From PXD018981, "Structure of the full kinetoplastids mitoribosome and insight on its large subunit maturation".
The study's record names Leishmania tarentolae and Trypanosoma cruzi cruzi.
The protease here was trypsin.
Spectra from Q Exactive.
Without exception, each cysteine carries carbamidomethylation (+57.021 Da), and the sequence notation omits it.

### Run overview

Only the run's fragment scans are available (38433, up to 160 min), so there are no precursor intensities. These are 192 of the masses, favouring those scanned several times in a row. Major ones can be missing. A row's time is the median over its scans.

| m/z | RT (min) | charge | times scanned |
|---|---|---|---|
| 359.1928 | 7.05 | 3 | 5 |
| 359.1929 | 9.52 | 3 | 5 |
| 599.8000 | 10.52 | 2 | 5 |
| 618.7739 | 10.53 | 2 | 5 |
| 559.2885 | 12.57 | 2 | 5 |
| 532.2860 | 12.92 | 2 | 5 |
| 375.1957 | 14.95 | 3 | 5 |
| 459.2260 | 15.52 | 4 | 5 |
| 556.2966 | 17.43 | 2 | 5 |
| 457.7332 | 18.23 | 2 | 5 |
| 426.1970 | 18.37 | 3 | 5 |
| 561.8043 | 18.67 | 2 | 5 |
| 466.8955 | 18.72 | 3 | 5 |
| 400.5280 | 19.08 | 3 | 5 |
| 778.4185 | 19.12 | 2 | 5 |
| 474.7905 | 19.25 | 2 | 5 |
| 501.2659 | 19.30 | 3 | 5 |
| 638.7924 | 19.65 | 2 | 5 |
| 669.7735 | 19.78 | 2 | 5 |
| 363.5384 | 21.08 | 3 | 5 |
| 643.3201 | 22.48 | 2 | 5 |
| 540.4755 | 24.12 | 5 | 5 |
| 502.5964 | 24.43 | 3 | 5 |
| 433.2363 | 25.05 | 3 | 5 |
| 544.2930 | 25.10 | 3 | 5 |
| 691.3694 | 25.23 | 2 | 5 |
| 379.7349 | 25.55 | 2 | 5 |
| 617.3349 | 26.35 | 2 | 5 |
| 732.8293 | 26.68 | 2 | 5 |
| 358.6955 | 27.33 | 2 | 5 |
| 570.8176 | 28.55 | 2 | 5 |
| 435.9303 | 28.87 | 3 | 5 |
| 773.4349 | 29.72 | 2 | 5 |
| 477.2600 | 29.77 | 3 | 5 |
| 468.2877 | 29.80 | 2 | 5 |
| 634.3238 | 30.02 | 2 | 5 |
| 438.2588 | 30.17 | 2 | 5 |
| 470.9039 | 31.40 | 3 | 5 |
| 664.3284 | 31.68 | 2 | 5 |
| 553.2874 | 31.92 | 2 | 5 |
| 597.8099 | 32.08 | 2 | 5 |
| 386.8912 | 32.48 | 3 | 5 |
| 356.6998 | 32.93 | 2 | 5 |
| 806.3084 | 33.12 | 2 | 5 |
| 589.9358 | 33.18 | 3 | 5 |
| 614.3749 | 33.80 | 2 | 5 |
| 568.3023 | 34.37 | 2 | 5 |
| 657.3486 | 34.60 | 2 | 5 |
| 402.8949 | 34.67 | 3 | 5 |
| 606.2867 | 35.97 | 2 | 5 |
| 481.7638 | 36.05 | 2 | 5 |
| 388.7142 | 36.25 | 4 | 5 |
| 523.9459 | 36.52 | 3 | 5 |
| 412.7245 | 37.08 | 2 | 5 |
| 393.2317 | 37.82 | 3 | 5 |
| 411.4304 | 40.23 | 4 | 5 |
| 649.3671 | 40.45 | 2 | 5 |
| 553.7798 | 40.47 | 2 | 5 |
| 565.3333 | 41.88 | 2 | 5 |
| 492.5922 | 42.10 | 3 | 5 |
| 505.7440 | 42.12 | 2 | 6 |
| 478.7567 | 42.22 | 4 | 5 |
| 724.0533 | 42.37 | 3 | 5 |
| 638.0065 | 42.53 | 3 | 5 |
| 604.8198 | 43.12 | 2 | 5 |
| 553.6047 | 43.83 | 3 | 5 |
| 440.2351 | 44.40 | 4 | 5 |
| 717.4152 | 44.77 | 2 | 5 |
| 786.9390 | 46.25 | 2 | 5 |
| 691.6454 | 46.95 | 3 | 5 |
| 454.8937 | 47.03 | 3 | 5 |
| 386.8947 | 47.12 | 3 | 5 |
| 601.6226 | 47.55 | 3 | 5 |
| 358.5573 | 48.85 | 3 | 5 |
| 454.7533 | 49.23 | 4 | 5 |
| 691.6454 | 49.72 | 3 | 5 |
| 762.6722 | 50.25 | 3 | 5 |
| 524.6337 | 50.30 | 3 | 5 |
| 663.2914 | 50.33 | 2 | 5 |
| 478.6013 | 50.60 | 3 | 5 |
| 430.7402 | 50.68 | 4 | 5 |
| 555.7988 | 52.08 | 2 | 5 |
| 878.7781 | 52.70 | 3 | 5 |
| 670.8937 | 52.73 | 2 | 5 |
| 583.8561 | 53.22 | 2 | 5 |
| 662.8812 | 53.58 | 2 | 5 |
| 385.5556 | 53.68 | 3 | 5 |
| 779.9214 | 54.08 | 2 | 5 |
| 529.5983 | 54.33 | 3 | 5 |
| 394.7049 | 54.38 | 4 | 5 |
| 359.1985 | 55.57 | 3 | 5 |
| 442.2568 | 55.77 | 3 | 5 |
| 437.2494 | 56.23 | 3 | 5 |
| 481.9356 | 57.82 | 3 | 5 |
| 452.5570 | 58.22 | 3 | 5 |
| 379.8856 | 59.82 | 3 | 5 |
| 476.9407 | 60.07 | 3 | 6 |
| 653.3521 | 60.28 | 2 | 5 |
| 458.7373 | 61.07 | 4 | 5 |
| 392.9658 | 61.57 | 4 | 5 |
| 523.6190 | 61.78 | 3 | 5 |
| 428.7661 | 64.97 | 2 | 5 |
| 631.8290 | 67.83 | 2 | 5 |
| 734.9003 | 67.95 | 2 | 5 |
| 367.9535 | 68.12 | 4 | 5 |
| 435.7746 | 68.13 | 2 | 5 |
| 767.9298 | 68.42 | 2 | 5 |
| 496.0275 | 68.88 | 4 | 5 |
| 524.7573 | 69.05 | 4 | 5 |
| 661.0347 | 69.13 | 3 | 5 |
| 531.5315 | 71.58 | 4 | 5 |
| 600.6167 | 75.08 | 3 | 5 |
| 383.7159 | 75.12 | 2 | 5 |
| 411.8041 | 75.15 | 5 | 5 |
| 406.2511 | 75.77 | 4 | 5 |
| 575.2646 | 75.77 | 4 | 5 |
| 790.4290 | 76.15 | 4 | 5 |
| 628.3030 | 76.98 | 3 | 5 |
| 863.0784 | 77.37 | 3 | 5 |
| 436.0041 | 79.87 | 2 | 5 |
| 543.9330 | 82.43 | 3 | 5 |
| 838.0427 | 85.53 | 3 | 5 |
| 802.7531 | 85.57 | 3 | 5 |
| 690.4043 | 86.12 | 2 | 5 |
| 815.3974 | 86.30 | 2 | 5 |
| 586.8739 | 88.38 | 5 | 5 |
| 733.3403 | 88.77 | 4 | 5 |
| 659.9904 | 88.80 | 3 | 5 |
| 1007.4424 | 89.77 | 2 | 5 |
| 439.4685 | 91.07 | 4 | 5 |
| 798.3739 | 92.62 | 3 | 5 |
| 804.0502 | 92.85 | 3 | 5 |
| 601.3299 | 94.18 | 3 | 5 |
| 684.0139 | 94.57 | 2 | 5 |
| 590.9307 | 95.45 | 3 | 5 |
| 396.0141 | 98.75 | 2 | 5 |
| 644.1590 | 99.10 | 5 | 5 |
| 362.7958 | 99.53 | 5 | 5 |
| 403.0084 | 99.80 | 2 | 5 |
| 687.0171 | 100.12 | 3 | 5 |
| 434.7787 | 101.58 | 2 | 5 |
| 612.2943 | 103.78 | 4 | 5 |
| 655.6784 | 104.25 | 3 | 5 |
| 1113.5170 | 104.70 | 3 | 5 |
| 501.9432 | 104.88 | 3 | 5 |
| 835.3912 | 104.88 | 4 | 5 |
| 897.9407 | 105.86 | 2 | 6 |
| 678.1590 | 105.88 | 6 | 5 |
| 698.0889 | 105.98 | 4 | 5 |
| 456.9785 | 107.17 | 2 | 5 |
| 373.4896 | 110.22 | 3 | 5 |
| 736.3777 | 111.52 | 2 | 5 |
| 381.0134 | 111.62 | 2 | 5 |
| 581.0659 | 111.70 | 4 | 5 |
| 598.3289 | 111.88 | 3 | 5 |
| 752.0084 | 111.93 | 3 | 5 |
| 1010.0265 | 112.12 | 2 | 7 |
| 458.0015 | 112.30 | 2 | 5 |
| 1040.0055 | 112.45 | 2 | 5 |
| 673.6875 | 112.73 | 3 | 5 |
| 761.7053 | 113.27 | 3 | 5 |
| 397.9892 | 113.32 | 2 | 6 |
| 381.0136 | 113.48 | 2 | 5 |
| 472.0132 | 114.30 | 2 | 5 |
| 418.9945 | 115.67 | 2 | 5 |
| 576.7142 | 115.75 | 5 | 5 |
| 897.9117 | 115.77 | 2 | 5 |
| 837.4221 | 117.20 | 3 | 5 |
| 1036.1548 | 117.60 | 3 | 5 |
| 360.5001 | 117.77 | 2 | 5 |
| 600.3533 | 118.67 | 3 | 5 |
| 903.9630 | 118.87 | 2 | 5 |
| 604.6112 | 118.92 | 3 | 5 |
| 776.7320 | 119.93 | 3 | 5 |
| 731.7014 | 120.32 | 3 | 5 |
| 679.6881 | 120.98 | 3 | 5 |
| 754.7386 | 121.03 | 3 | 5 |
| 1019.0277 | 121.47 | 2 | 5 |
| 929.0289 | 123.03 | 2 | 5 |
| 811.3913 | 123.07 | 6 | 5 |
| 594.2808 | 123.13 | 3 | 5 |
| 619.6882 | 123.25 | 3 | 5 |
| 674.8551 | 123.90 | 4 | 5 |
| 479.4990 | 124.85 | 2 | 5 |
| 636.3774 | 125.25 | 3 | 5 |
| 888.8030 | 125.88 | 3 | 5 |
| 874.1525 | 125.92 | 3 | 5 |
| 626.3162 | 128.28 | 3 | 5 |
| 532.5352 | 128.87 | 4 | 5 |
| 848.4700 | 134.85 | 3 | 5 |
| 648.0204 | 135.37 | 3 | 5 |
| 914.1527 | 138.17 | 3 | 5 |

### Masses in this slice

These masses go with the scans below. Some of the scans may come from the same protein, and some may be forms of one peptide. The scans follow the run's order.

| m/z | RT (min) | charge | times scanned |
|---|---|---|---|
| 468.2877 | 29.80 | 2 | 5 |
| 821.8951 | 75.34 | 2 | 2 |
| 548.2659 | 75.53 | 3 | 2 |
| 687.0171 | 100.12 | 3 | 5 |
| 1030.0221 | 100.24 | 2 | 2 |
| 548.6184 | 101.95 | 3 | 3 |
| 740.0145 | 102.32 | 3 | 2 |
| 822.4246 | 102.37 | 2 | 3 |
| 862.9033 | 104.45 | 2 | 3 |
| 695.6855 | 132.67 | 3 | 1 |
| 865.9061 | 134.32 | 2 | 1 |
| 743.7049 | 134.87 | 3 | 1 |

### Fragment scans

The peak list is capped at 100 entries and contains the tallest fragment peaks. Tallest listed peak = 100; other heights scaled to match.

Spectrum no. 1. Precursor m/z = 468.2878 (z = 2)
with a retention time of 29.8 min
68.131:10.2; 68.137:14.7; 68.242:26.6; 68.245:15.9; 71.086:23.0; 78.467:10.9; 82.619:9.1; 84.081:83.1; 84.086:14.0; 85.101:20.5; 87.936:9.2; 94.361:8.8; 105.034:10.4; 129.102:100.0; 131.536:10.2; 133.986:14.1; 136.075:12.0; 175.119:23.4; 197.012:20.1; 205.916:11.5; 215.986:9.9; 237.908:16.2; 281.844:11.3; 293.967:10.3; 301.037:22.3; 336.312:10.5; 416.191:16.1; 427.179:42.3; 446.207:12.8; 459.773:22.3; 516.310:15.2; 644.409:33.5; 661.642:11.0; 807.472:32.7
Candidates:
1) KYKEVLR 98%
Protein: oxoglutarate dehydrogenase (succinyl-transferring) (C3747_85g203, A0A2V2WJP5, Trypanosoma cruzi)
Peak assignments: 84.08: imm(K-NH3) | 136.08: imm(Y) | 175.12: y_1 | 459.77: p-NH3++ | 516.31: y_4 | 644.41: y_5 | 807.47: y_6

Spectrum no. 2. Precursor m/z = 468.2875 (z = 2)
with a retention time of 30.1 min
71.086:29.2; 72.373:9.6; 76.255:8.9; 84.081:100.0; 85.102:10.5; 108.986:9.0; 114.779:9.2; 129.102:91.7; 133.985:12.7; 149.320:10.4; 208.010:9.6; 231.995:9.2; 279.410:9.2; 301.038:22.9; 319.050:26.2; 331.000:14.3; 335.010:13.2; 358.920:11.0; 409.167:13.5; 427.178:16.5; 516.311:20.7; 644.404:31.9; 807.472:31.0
The same precursor as scan 1 and at about the same time. The peaks in common include scan 1's y_4, y_5 and y_6.
Candidates:
1) KYKEVLR 95%
Protein: oxoglutarate dehydrogenase (succinyl-transferring) (C3747_85g203, A0A2V2WJP5, Trypanosoma cruzi)
Peak assignments: 84.08: imm(K-NH3) | 516.31: y_4 | 644.40: y_5 | 807.47: y_6

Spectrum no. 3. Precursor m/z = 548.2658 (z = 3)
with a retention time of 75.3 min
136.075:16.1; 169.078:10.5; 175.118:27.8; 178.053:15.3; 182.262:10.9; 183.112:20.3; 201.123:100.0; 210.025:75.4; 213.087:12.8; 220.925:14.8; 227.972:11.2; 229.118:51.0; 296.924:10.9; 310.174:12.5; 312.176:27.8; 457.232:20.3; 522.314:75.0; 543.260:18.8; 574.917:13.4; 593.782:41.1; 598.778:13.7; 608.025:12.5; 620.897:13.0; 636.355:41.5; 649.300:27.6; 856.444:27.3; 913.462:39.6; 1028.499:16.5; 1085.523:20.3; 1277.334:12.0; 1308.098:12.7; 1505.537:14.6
Candidates:
1) EVVETGDGGYNPLHR 99%
Protein: oxoglutarate dehydrogenase (succinyl-transferring) (C3747_85g203, A0A2V2WJP5, Trypanosoma cruzi)
Peak assignments: 136.08: imm(Y) | 175.12: y_1 | 201.12: a_2 | 229.12: b_2 | 310.17: b_3-H2O | 312.18: y_2 | 457.23: b_4 | 522.31: y_4 | 543.26: y_10++ | 593.78: y_11++ | 636.36: y_5 | 649.30: y_12-H2O++ | 856.44: y_7 | 913.46: y_8 | 1028.50: y_9 | 1085.52: y_10

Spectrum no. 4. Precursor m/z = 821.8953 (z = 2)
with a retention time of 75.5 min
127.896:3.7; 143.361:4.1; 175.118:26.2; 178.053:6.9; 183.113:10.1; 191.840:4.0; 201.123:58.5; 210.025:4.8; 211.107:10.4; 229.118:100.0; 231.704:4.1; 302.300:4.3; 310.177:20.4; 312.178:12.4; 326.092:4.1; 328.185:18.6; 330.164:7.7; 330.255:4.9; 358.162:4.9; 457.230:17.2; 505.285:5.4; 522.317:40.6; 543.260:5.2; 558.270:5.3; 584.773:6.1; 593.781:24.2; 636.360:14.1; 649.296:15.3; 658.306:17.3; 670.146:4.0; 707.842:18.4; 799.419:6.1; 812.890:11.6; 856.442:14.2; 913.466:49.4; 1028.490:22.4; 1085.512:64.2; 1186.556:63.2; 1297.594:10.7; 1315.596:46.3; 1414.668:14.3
Same neutral mass as scan 3, in a different charge state and at about the same time. The peaks in common include scan 3's y_4, y_5, y_7, y_8, y_9, y_10, y_10++ and y_11++.
Candidates:
1) EVVETGDGGYNPLHR 99%
Protein: oxoglutarate dehydrogenase (succinyl-transferring) (C3747_85g203, A0A2V2WJP5, Trypanosoma cruzi)
Peak assignments: 175.12: y_1 | 201.12: a_2 | 211.11: b_2-H2O | 229.12: b_2 | 310.18: b_3-H2O | 312.18: y_2 | 328.19: b_3 | 330.16: int VET | 457.23: b_4 | 505.29: y_4-NH3 | 522.32: y_4 | 543.26: y_10++ | 558.27: b_5 | 584.77: y_11-H2O++ | 593.78: y_11++ | 636.36: y_5 | 649.30: y_12-H2O++ | 658.31: y_12++ | 707.84: y_13++ | 799.42: y_6 | 812.89: p-H2O++ | 856.44: y_7 | 913.47: y_8 | 1028.49: y_9 | 1085.51: y_10 | 1186.56: y_11 | 1297.59: y_12-H2O | 1315.60: y_12 | 1414.67: y_13

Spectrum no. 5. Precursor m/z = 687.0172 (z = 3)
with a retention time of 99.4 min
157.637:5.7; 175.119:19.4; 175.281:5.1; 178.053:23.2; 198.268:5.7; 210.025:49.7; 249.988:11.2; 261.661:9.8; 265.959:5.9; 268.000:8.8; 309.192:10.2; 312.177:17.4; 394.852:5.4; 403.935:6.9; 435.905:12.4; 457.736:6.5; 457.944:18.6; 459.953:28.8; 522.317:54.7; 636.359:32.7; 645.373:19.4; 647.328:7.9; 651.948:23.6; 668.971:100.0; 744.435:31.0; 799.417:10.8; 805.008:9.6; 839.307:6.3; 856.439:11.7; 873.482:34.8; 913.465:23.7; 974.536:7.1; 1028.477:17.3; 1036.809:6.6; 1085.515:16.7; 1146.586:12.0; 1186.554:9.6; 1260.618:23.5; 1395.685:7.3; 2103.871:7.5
Relative to scan 4, the neutral mass is about 416.25 Da heavier. Recurring here: scan 4's y_4, y_5, y_6, y_7, y_8, y_9, y_10 and y_11. Shifted by that mass: that scan's b_2 to 645.37 (b_5 here), b_3 to 744.44 (b_6 here), b_4 to 873.48 (b_7 here), b_5 to 974.54 (b_8 here).
Candidates:
1) FLREVVETGDGGYNPLHR 99%
Protein: oxoglutarate dehydrogenase (succinyl-transferring) (C3747_85g203, A0A2V2WJP5, Trypanosoma cruzi)
Peak assignments: 175.12: y_1 | 261.66: y_4++ | 312.18: y_2 | 522.32: y_4 | 636.36: y_5 | 645.37: b_5 | 744.44: b_6 | 799.42: y_6 | 856.44: y_7 | 873.48: b_7 | 913.47: y_8 | 974.54: b_8 | 1028.48: y_9 | 1085.52: y_10 | 1146.59: b_10 | 1186.55: y_11 | 1260.62: b_12

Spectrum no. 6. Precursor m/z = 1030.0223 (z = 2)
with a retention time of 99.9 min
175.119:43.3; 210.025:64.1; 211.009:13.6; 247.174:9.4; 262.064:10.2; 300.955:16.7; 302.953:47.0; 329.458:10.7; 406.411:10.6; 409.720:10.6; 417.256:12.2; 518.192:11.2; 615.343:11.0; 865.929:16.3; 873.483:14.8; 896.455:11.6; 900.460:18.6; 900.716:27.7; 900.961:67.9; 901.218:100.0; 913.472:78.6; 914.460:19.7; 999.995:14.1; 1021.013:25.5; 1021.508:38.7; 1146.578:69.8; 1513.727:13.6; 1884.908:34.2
Same neutral mass as scan 5, at another charge and at about the same time. The peaks in common include that scan's b_7, b_10, y_1 and y_8.
Candidates:
1) FLREVVETGDGGYNPLHR 90%
Protein: oxoglutarate dehydrogenase (succinyl-transferring) (C3747_85g203, A0A2V2WJP5, Trypanosoma cruzi)
Peak assignments: 175.12: y_1 | 417.26: b_3 | 865.93: b_16-NH3++ | 873.48: b_7 | 896.46: y_8-NH3 | 913.47: y_8 | 1021.01: p-H2O++ | 1021.51: p-NH3++ | 1146.58: b_10 | 1513.73: y_14 | 1884.91: b_17

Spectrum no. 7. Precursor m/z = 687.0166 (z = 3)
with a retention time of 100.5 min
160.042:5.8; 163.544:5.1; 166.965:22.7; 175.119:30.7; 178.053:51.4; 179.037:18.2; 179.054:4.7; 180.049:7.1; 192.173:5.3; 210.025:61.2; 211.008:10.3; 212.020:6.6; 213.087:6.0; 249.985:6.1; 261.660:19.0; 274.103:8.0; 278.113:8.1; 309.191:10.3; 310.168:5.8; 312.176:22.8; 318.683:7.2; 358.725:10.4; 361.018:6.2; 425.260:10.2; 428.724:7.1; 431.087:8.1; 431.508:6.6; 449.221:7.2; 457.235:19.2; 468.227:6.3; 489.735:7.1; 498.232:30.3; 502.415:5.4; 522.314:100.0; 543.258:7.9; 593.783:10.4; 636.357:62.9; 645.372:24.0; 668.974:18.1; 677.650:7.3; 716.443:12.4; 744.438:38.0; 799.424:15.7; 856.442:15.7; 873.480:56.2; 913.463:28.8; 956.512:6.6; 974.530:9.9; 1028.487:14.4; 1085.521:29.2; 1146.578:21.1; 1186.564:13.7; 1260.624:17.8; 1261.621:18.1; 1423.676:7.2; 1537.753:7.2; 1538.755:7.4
The same precursor as scan 5. The peaks in common include scan 5's y_4++, y_5, y_6, y_7, y_8, y_9, y_10 and y_11.
Candidates:
1) FLREVVETGDGGYNPLHR 99%
Protein: oxoglutarate dehydrogenase (succinyl-transferring) (C3747_85g203, A0A2V2WJP5, Trypanosoma cruzi)
Peak assignments: 175.12: y_1 | 261.66: y_4++ | 274.10: int TGD | 278.11: int YN | 310.17: y_5-NH3++ | 312.18: y_2 | 318.68: y_5++ | 425.26: y_3 | 428.72: y_7++ | 457.24: y_8++ | 522.31: y_4 | 543.26: y_10++ | 593.78: y_11++ | 636.36: y_5 | 645.37: b_5 | 716.44: a_6 | 744.44: b_6 | 799.42: y_6 | 856.44: y_7 | 873.48: b_7 | 913.46: y_8 | 956.51: b_8-H2O | 974.53: b_8 | 1028.49: y_9 | 1085.52: y_10 | 1146.58: b_10 | 1186.56: y_11 | 1260.62: b_12 | 1261.62: b_12 isotope | 1423.68: b_13

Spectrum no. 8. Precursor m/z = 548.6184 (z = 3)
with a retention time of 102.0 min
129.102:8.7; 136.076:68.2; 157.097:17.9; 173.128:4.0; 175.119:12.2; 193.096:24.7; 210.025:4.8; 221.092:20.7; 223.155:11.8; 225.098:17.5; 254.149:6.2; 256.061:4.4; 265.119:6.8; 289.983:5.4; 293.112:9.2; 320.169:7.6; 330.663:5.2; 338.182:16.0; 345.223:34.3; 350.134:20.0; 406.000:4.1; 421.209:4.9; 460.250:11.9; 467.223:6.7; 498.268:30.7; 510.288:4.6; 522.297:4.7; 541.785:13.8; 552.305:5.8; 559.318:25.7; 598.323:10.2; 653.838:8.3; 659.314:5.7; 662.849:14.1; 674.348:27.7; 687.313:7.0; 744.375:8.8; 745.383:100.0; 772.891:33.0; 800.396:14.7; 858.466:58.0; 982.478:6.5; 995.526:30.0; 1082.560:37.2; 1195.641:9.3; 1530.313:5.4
Candidates:
1) VGYELSHIADVDVAR 99%
Protein: oxoglutarate dehydrogenase (succinyl-transferring) (C3747_85g203, A0A2V2WJP5, Trypanosoma cruzi)
Peak assignments: 129.10: a_2 | 136.08: imm(Y) | 157.10: b_2 | 175.12: y_1 | 193.10: int GY-CO | 221.09: int GY | 225.10: int SH | 265.12: int YE-CO | 293.11: int YE | 320.17: int LSH-H2O | 338.18: int LSH | 345.22: y_3 | 350.13: int GYE | 460.25: y_4 | 467.22: int ELSH | 498.27: y_9++ | 541.79: y_10++ | 559.32: y_5 | 598.32: y_11++ | 653.84: y_12-H2O++ | 662.85: y_12++ | 674.35: y_6 | 744.38: y_13++ | 745.38: y_7 | 772.89: y_14++ | 858.47: y_8 | 995.53: y_9 | 1082.56: y_10 | 1195.64: y_11

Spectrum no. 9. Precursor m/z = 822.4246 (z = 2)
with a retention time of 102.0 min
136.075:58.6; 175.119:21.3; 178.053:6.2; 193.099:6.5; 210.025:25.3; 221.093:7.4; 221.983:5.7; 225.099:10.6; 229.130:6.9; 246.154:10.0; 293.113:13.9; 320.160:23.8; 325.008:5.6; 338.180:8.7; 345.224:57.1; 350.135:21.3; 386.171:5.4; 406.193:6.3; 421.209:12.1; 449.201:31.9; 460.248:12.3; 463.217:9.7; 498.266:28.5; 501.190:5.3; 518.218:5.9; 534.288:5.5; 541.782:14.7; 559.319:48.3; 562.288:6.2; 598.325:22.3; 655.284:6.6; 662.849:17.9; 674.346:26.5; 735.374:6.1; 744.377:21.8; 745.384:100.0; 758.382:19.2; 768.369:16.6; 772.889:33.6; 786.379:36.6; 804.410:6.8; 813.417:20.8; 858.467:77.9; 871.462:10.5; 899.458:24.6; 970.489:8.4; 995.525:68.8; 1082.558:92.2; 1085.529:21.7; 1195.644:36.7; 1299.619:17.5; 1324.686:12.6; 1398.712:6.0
Same neutral mass as scan 8, in a different charge state and at about the same time. Recurring here: that scan's y_9++, y_10, y_10++, y_11, y_11++, y_12++, y_13++ and y_14++.
Candidates:
1) VGYELSHIADVDVAR 99%
Protein: oxoglutarate dehydrogenase (succinyl-transferring) (C3747_85g203, A0A2V2WJP5, Trypanosoma cruzi)
Peak assignments: 136.08: imm(Y) | 175.12: y_1 | 193.10: int GY-CO | 221.09: int GY | 225.10: int SH | 229.13: y_2-NH3 | 246.15: y_2 | 293.11: int YE | 320.16: b_3 | 338.18: int LSH | 345.22: y_3 | 350.14: int GYE | 406.19: int YEL | 421.21: a_4 | 449.20: b_4 | 460.25: y_4 | 463.22: int GYEL | 498.27: y_9++ | 534.29: a_5 | 541.78: y_10++ | 559.32: y_5 | 562.29: b_5 | 598.33: y_11++ | 662.85: y_12++ | 674.35: y_6 | 735.37: b_14++ | 744.38: y_13++ | 745.38: y_7 | 758.38: a_7 | 768.37: b_7-H2O | 772.89: y_14++ | 786.38: b_7 | 813.42: p-H2O++ | 858.47: y_8 | 871.46: a_8 | 899.46: b_8 | 970.49: b_9 | 995.53: y_9 | 1082.56: y_10 | 1085.53: b_10 | 1195.64: y_11 | 1299.62: b_12 | 1324.69: y_12

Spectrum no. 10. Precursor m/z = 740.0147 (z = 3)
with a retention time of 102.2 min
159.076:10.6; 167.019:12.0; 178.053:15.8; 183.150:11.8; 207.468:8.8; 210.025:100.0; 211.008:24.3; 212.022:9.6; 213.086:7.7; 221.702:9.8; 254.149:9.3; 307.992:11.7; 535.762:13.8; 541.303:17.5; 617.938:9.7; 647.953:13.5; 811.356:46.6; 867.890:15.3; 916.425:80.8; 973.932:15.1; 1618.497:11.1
Candidates:
1) ASIDPLGYESDDSISRSYSR 90%
Protein: oxoglutarate dehydrogenase (succinyl-transferring) (C3747_85g203, A0A2V2WJP5, Trypanosoma cruzi)
Peak assignments: 159.08: b_2 | 213.09: int DP | 254.15: b_3-H2O | 535.76: y_9++ | 811.36: y_14++ | 867.89: y_15++ | 916.43: y_16++ | 973.93: y_17++

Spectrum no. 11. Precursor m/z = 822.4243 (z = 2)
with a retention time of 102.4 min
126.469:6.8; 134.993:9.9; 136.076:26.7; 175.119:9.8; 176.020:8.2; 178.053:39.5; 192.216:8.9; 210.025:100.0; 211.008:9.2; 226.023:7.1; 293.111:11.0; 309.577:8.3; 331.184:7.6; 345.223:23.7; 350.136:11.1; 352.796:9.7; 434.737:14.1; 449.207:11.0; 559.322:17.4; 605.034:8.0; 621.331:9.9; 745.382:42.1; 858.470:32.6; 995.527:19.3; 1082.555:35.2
Same precursor as scan 9 and at about the same time. The peaks in common include that scan's b_4, y_1, y_3, y_5, y_7, y_8, y_9 and y_10.
Candidates:
1) VGYELSHIADVDVAR 99%
Protein: oxoglutarate dehydrogenase (succinyl-transferring) (C3747_85g203, A0A2V2WJP5, Trypanosoma cruzi)
Peak assignments: 136.08: imm(Y) | 175.12: y_1 | 293.11: int YE | 345.22: y_3 | 350.14: int GYE | 449.21: b_4 | 559.32: y_5 | 745.38: y_7 | 858.47: y_8 | 995.53: y_9 | 1082.56: y_10

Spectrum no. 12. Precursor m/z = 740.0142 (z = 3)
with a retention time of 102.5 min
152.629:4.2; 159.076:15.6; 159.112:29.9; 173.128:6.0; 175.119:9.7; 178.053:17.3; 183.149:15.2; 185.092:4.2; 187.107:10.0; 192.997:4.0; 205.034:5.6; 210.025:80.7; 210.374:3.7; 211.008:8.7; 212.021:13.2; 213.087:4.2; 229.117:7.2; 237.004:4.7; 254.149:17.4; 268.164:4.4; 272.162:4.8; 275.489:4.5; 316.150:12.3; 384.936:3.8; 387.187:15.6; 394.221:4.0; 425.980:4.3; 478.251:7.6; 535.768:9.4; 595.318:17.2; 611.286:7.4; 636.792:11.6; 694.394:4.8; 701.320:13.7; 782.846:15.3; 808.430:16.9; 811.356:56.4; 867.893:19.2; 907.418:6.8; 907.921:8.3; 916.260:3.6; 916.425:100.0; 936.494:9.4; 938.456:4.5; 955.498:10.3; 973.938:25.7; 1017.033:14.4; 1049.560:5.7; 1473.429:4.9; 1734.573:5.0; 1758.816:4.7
Same precursor as scan 10 and at about the same time. The peaks in common include that scan's b_2, y_9++, y_14++, y_15++, y_16++ and y_17++.
Candidates:
1) ASIDPLGYESDDSISRSYSR 99%
Protein: oxoglutarate dehydrogenase (succinyl-transferring) (C3747_85g203, A0A2V2WJP5, Trypanosoma cruzi)
Peak assignments: 159.08: b_2 | 175.12: y_1 | 185.09: int DP-CO | 213.09: int DP | 229.12: int ID | 254.15: b_3-H2O | 268.16: int PLG | 272.16: b_3 | 316.15: int SID | 387.19: b_4 | 478.25: y_8++ | 535.77: y_9++ | 636.79: y_11++ | 701.32: y_12++ | 782.85: y_13++ | 811.36: y_14++ | 867.89: y_15++ | 907.42: y_16-H2O++ | 907.92: y_16-H2O++ isotope | 916.43: y_16++ | 955.50: y_8 | 973.94: y_17++

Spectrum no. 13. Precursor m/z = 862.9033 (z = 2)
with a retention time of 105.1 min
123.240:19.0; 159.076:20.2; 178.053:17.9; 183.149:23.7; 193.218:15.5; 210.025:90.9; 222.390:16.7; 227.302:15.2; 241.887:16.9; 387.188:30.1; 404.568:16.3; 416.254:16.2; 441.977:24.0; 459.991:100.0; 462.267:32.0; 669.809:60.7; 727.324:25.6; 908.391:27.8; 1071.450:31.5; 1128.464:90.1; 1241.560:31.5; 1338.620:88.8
Against scan 12, the neutral mass is about 493.23 Da lighter. The peaks in common include scan 12's b_2 and b_4. Shifted by that mass, divided by the ion's charge: scan 12's y_8 to 462.27 (y_4 here), y_16++ to 669.81 (y_12++ here), y_17++ to 727.32 (y_13++ here).
Candidates:
1) ASIDPLGYESDDSISR 99%
Protein: oxoglutarate dehydrogenase (succinyl-transferring) (C3747_85g203, A0A2V2WJP5, Trypanosoma cruzi)
Peak assignments: 159.08: b_2 | 387.19: b_4 | 462.27: y_4 | 669.81: y_12++ | 727.32: y_13++ | 908.39: y_8 | 1071.45: y_9 | 1128.46: y_10 | 1241.56: y_11 | 1338.62: y_12

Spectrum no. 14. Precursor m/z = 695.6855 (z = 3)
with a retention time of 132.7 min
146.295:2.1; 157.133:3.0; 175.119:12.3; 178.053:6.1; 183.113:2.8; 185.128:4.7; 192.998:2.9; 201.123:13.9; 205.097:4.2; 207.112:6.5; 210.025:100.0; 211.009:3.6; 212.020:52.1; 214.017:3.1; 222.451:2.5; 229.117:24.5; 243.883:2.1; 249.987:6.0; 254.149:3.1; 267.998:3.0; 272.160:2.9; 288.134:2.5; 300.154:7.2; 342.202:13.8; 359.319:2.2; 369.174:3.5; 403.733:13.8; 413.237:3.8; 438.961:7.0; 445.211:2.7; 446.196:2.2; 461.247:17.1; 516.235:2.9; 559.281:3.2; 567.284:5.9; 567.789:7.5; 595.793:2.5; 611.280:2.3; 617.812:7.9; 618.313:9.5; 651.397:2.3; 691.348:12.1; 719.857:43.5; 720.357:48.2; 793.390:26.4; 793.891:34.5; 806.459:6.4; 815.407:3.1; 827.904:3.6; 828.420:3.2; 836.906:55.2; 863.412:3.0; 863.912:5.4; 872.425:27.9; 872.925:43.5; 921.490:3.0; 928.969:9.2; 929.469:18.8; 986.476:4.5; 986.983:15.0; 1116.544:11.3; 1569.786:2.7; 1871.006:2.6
Candidates:
1) LDLASFGFTPDDYNRVVR 99%
Protein: oxoglutarate dehydrogenase (succinyl-transferring) (C3747_85g203, A0A2V2WJP5, Trypanosoma cruzi)
Peak assignments: 157.13: int LA-CO | 175.12: y_1 | 185.13: int LA | 201.12: a_2 | 205.10: int FG | 229.12: b_2 | 254.15: int LAS-H2O | 272.16: int LAS | 300.15: int DLA | 342.20: b_3 | 403.73: y_6++ | 413.24: b_4 | 461.25: y_7++ | 567.28: y_9++ | 567.79: y_9++ isotope | 617.81: y_10++ | 618.31: y_10++ isotope | 691.35: y_11++ | 719.86: y_12++ | 720.36: y_12++ isotope | 793.39: y_13++ | 793.89: y_13++ isotope | 806.46: y_6 | 827.90: y_14-H2O++ | 836.91: y_14++ | 863.41: y_15-H2O++ | 863.91: y_15-NH3++ | 872.43: y_15++ | 872.93: y_15++ isotope | 921.49: y_7 | 928.97: y_16++ | 929.47: y_16++ isotope | 986.48: y_17++ | 1116.54: y_9-NH3

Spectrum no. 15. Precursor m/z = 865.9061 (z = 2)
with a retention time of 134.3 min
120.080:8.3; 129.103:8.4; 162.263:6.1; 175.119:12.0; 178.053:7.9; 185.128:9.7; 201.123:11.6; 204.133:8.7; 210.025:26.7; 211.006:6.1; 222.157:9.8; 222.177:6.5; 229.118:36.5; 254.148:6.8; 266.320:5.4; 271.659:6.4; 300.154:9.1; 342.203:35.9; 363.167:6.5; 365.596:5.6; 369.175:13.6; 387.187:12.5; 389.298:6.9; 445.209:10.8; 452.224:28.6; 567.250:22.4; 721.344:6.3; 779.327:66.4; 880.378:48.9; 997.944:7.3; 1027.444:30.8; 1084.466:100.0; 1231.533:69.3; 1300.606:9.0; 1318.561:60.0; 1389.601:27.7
Relative to scan 14, this peptide measures about 354.24 Da lighter. Recurring here: scan 14's b_2, b_3 and y_1. Moved by the same mass: that scan's y_6 to 452.22 (y_3 here), y_7 to 567.25 (y_4 here).
Candidates:
1) LDLASFGFTPDDYNR 99%
Protein: oxoglutarate dehydrogenase (succinyl-transferring) (C3747_85g203, A0A2V2WJP5, Trypanosoma cruzi)
Peak assignments: 120.08: imm(F) | 175.12: y_1 | 185.13: int LA | 201.12: a_2 | 229.12: b_2 | 300.15: int DLA | 342.20: b_3 | 363.17: int ASFG | 387.19: int DLAS | 452.22: y_3 | 567.25: y_4 | 779.33: y_6 | 880.38: y_7 | 1027.44: y_8 | 1084.47: y_9 | 1231.53: y_10 | 1318.56: y_11 | 1389.60: y_12

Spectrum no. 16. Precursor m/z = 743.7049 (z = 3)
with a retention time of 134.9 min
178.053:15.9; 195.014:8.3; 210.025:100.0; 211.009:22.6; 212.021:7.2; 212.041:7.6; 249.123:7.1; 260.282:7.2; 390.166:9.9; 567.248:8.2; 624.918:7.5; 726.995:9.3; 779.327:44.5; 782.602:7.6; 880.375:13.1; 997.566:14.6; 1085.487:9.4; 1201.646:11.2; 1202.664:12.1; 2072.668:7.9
Candidates:
1) EVLRLDLASFGFTPDDYNR with an M+1 precursor 90%
Protein: oxoglutarate dehydrogenase (succinyl-transferring) (C3747_85g203, A0A2V2WJP5, Trypanosoma cruzi)
Peak assignments: 390.17: y_6++ | 567.25: y_4 | 779.33: y_6 | 880.38: y_7 | 997.57: b_9 | 1201.65: b_11

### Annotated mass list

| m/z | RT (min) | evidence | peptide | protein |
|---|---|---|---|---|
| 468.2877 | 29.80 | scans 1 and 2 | KYKEVLR | oxoglutarate dehydrogenase (succinyl-transferring) (A0A2V2WJP5) |
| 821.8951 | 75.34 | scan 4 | EVVETGDGGYNPLHR | oxoglutarate dehydrogenase (succinyl-transferring) (A0A2V2WJP5) |
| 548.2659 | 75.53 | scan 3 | EVVETGDGGYNPLHR | oxoglutarate dehydrogenase (succinyl-transferring) (A0A2V2WJP5) |
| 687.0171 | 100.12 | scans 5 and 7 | FLREVVETGDGGYNPLHR | oxoglutarate dehydrogenase (succinyl-transferring) (A0A2V2WJP5) |
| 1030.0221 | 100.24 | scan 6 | FLREVVETGDGGYNPLHR | oxoglutarate dehydrogenase (succinyl-transferring) (A0A2V2WJP5) |
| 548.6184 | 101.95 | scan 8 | VGYELSHIADVDVAR | oxoglutarate dehydrogenase (succinyl-transferring) (A0A2V2WJP5) |
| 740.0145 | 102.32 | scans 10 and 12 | ASIDPLGYESDDSISRSYSR | oxoglutarate dehydrogenase (succinyl-transferring) (A0A2V2WJP5) |
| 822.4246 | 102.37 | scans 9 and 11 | VGYELSHIADVDVAR | oxoglutarate dehydrogenase (succinyl-transferring) (A0A2V2WJP5) |
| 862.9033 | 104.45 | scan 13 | ASIDPLGYESDDSISR | oxoglutarate dehydrogenase (succinyl-transferring) (A0A2V2WJP5) |
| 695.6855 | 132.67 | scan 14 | LDLASFGFTPDDYNRVVR | oxoglutarate dehydrogenase (succinyl-transferring) (A0A2V2WJP5) |
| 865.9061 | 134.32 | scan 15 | LDLASFGFTPDDYNR | oxoglutarate dehydrogenase (succinyl-transferring) (A0A2V2WJP5) |
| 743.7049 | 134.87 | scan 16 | EVLRLDLASFGFTPDDYNR with an M+1 precursor | oxoglutarate dehydrogenase (succinyl-transferring) (A0A2V2WJP5) |

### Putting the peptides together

- Scans 1, 2, 3, 4, 5, 6, 7, 8, 9, 10, 11, 12, 13, 14, 15 and 16: 9 peptides of oxoglutarate dehydrogenase (succinyl-transferring) (C3747_85g203, A0A2V2WJP5, Trypanosoma cruzi). These scans cover residues 134-178 and 213-245 of its 1006 residues.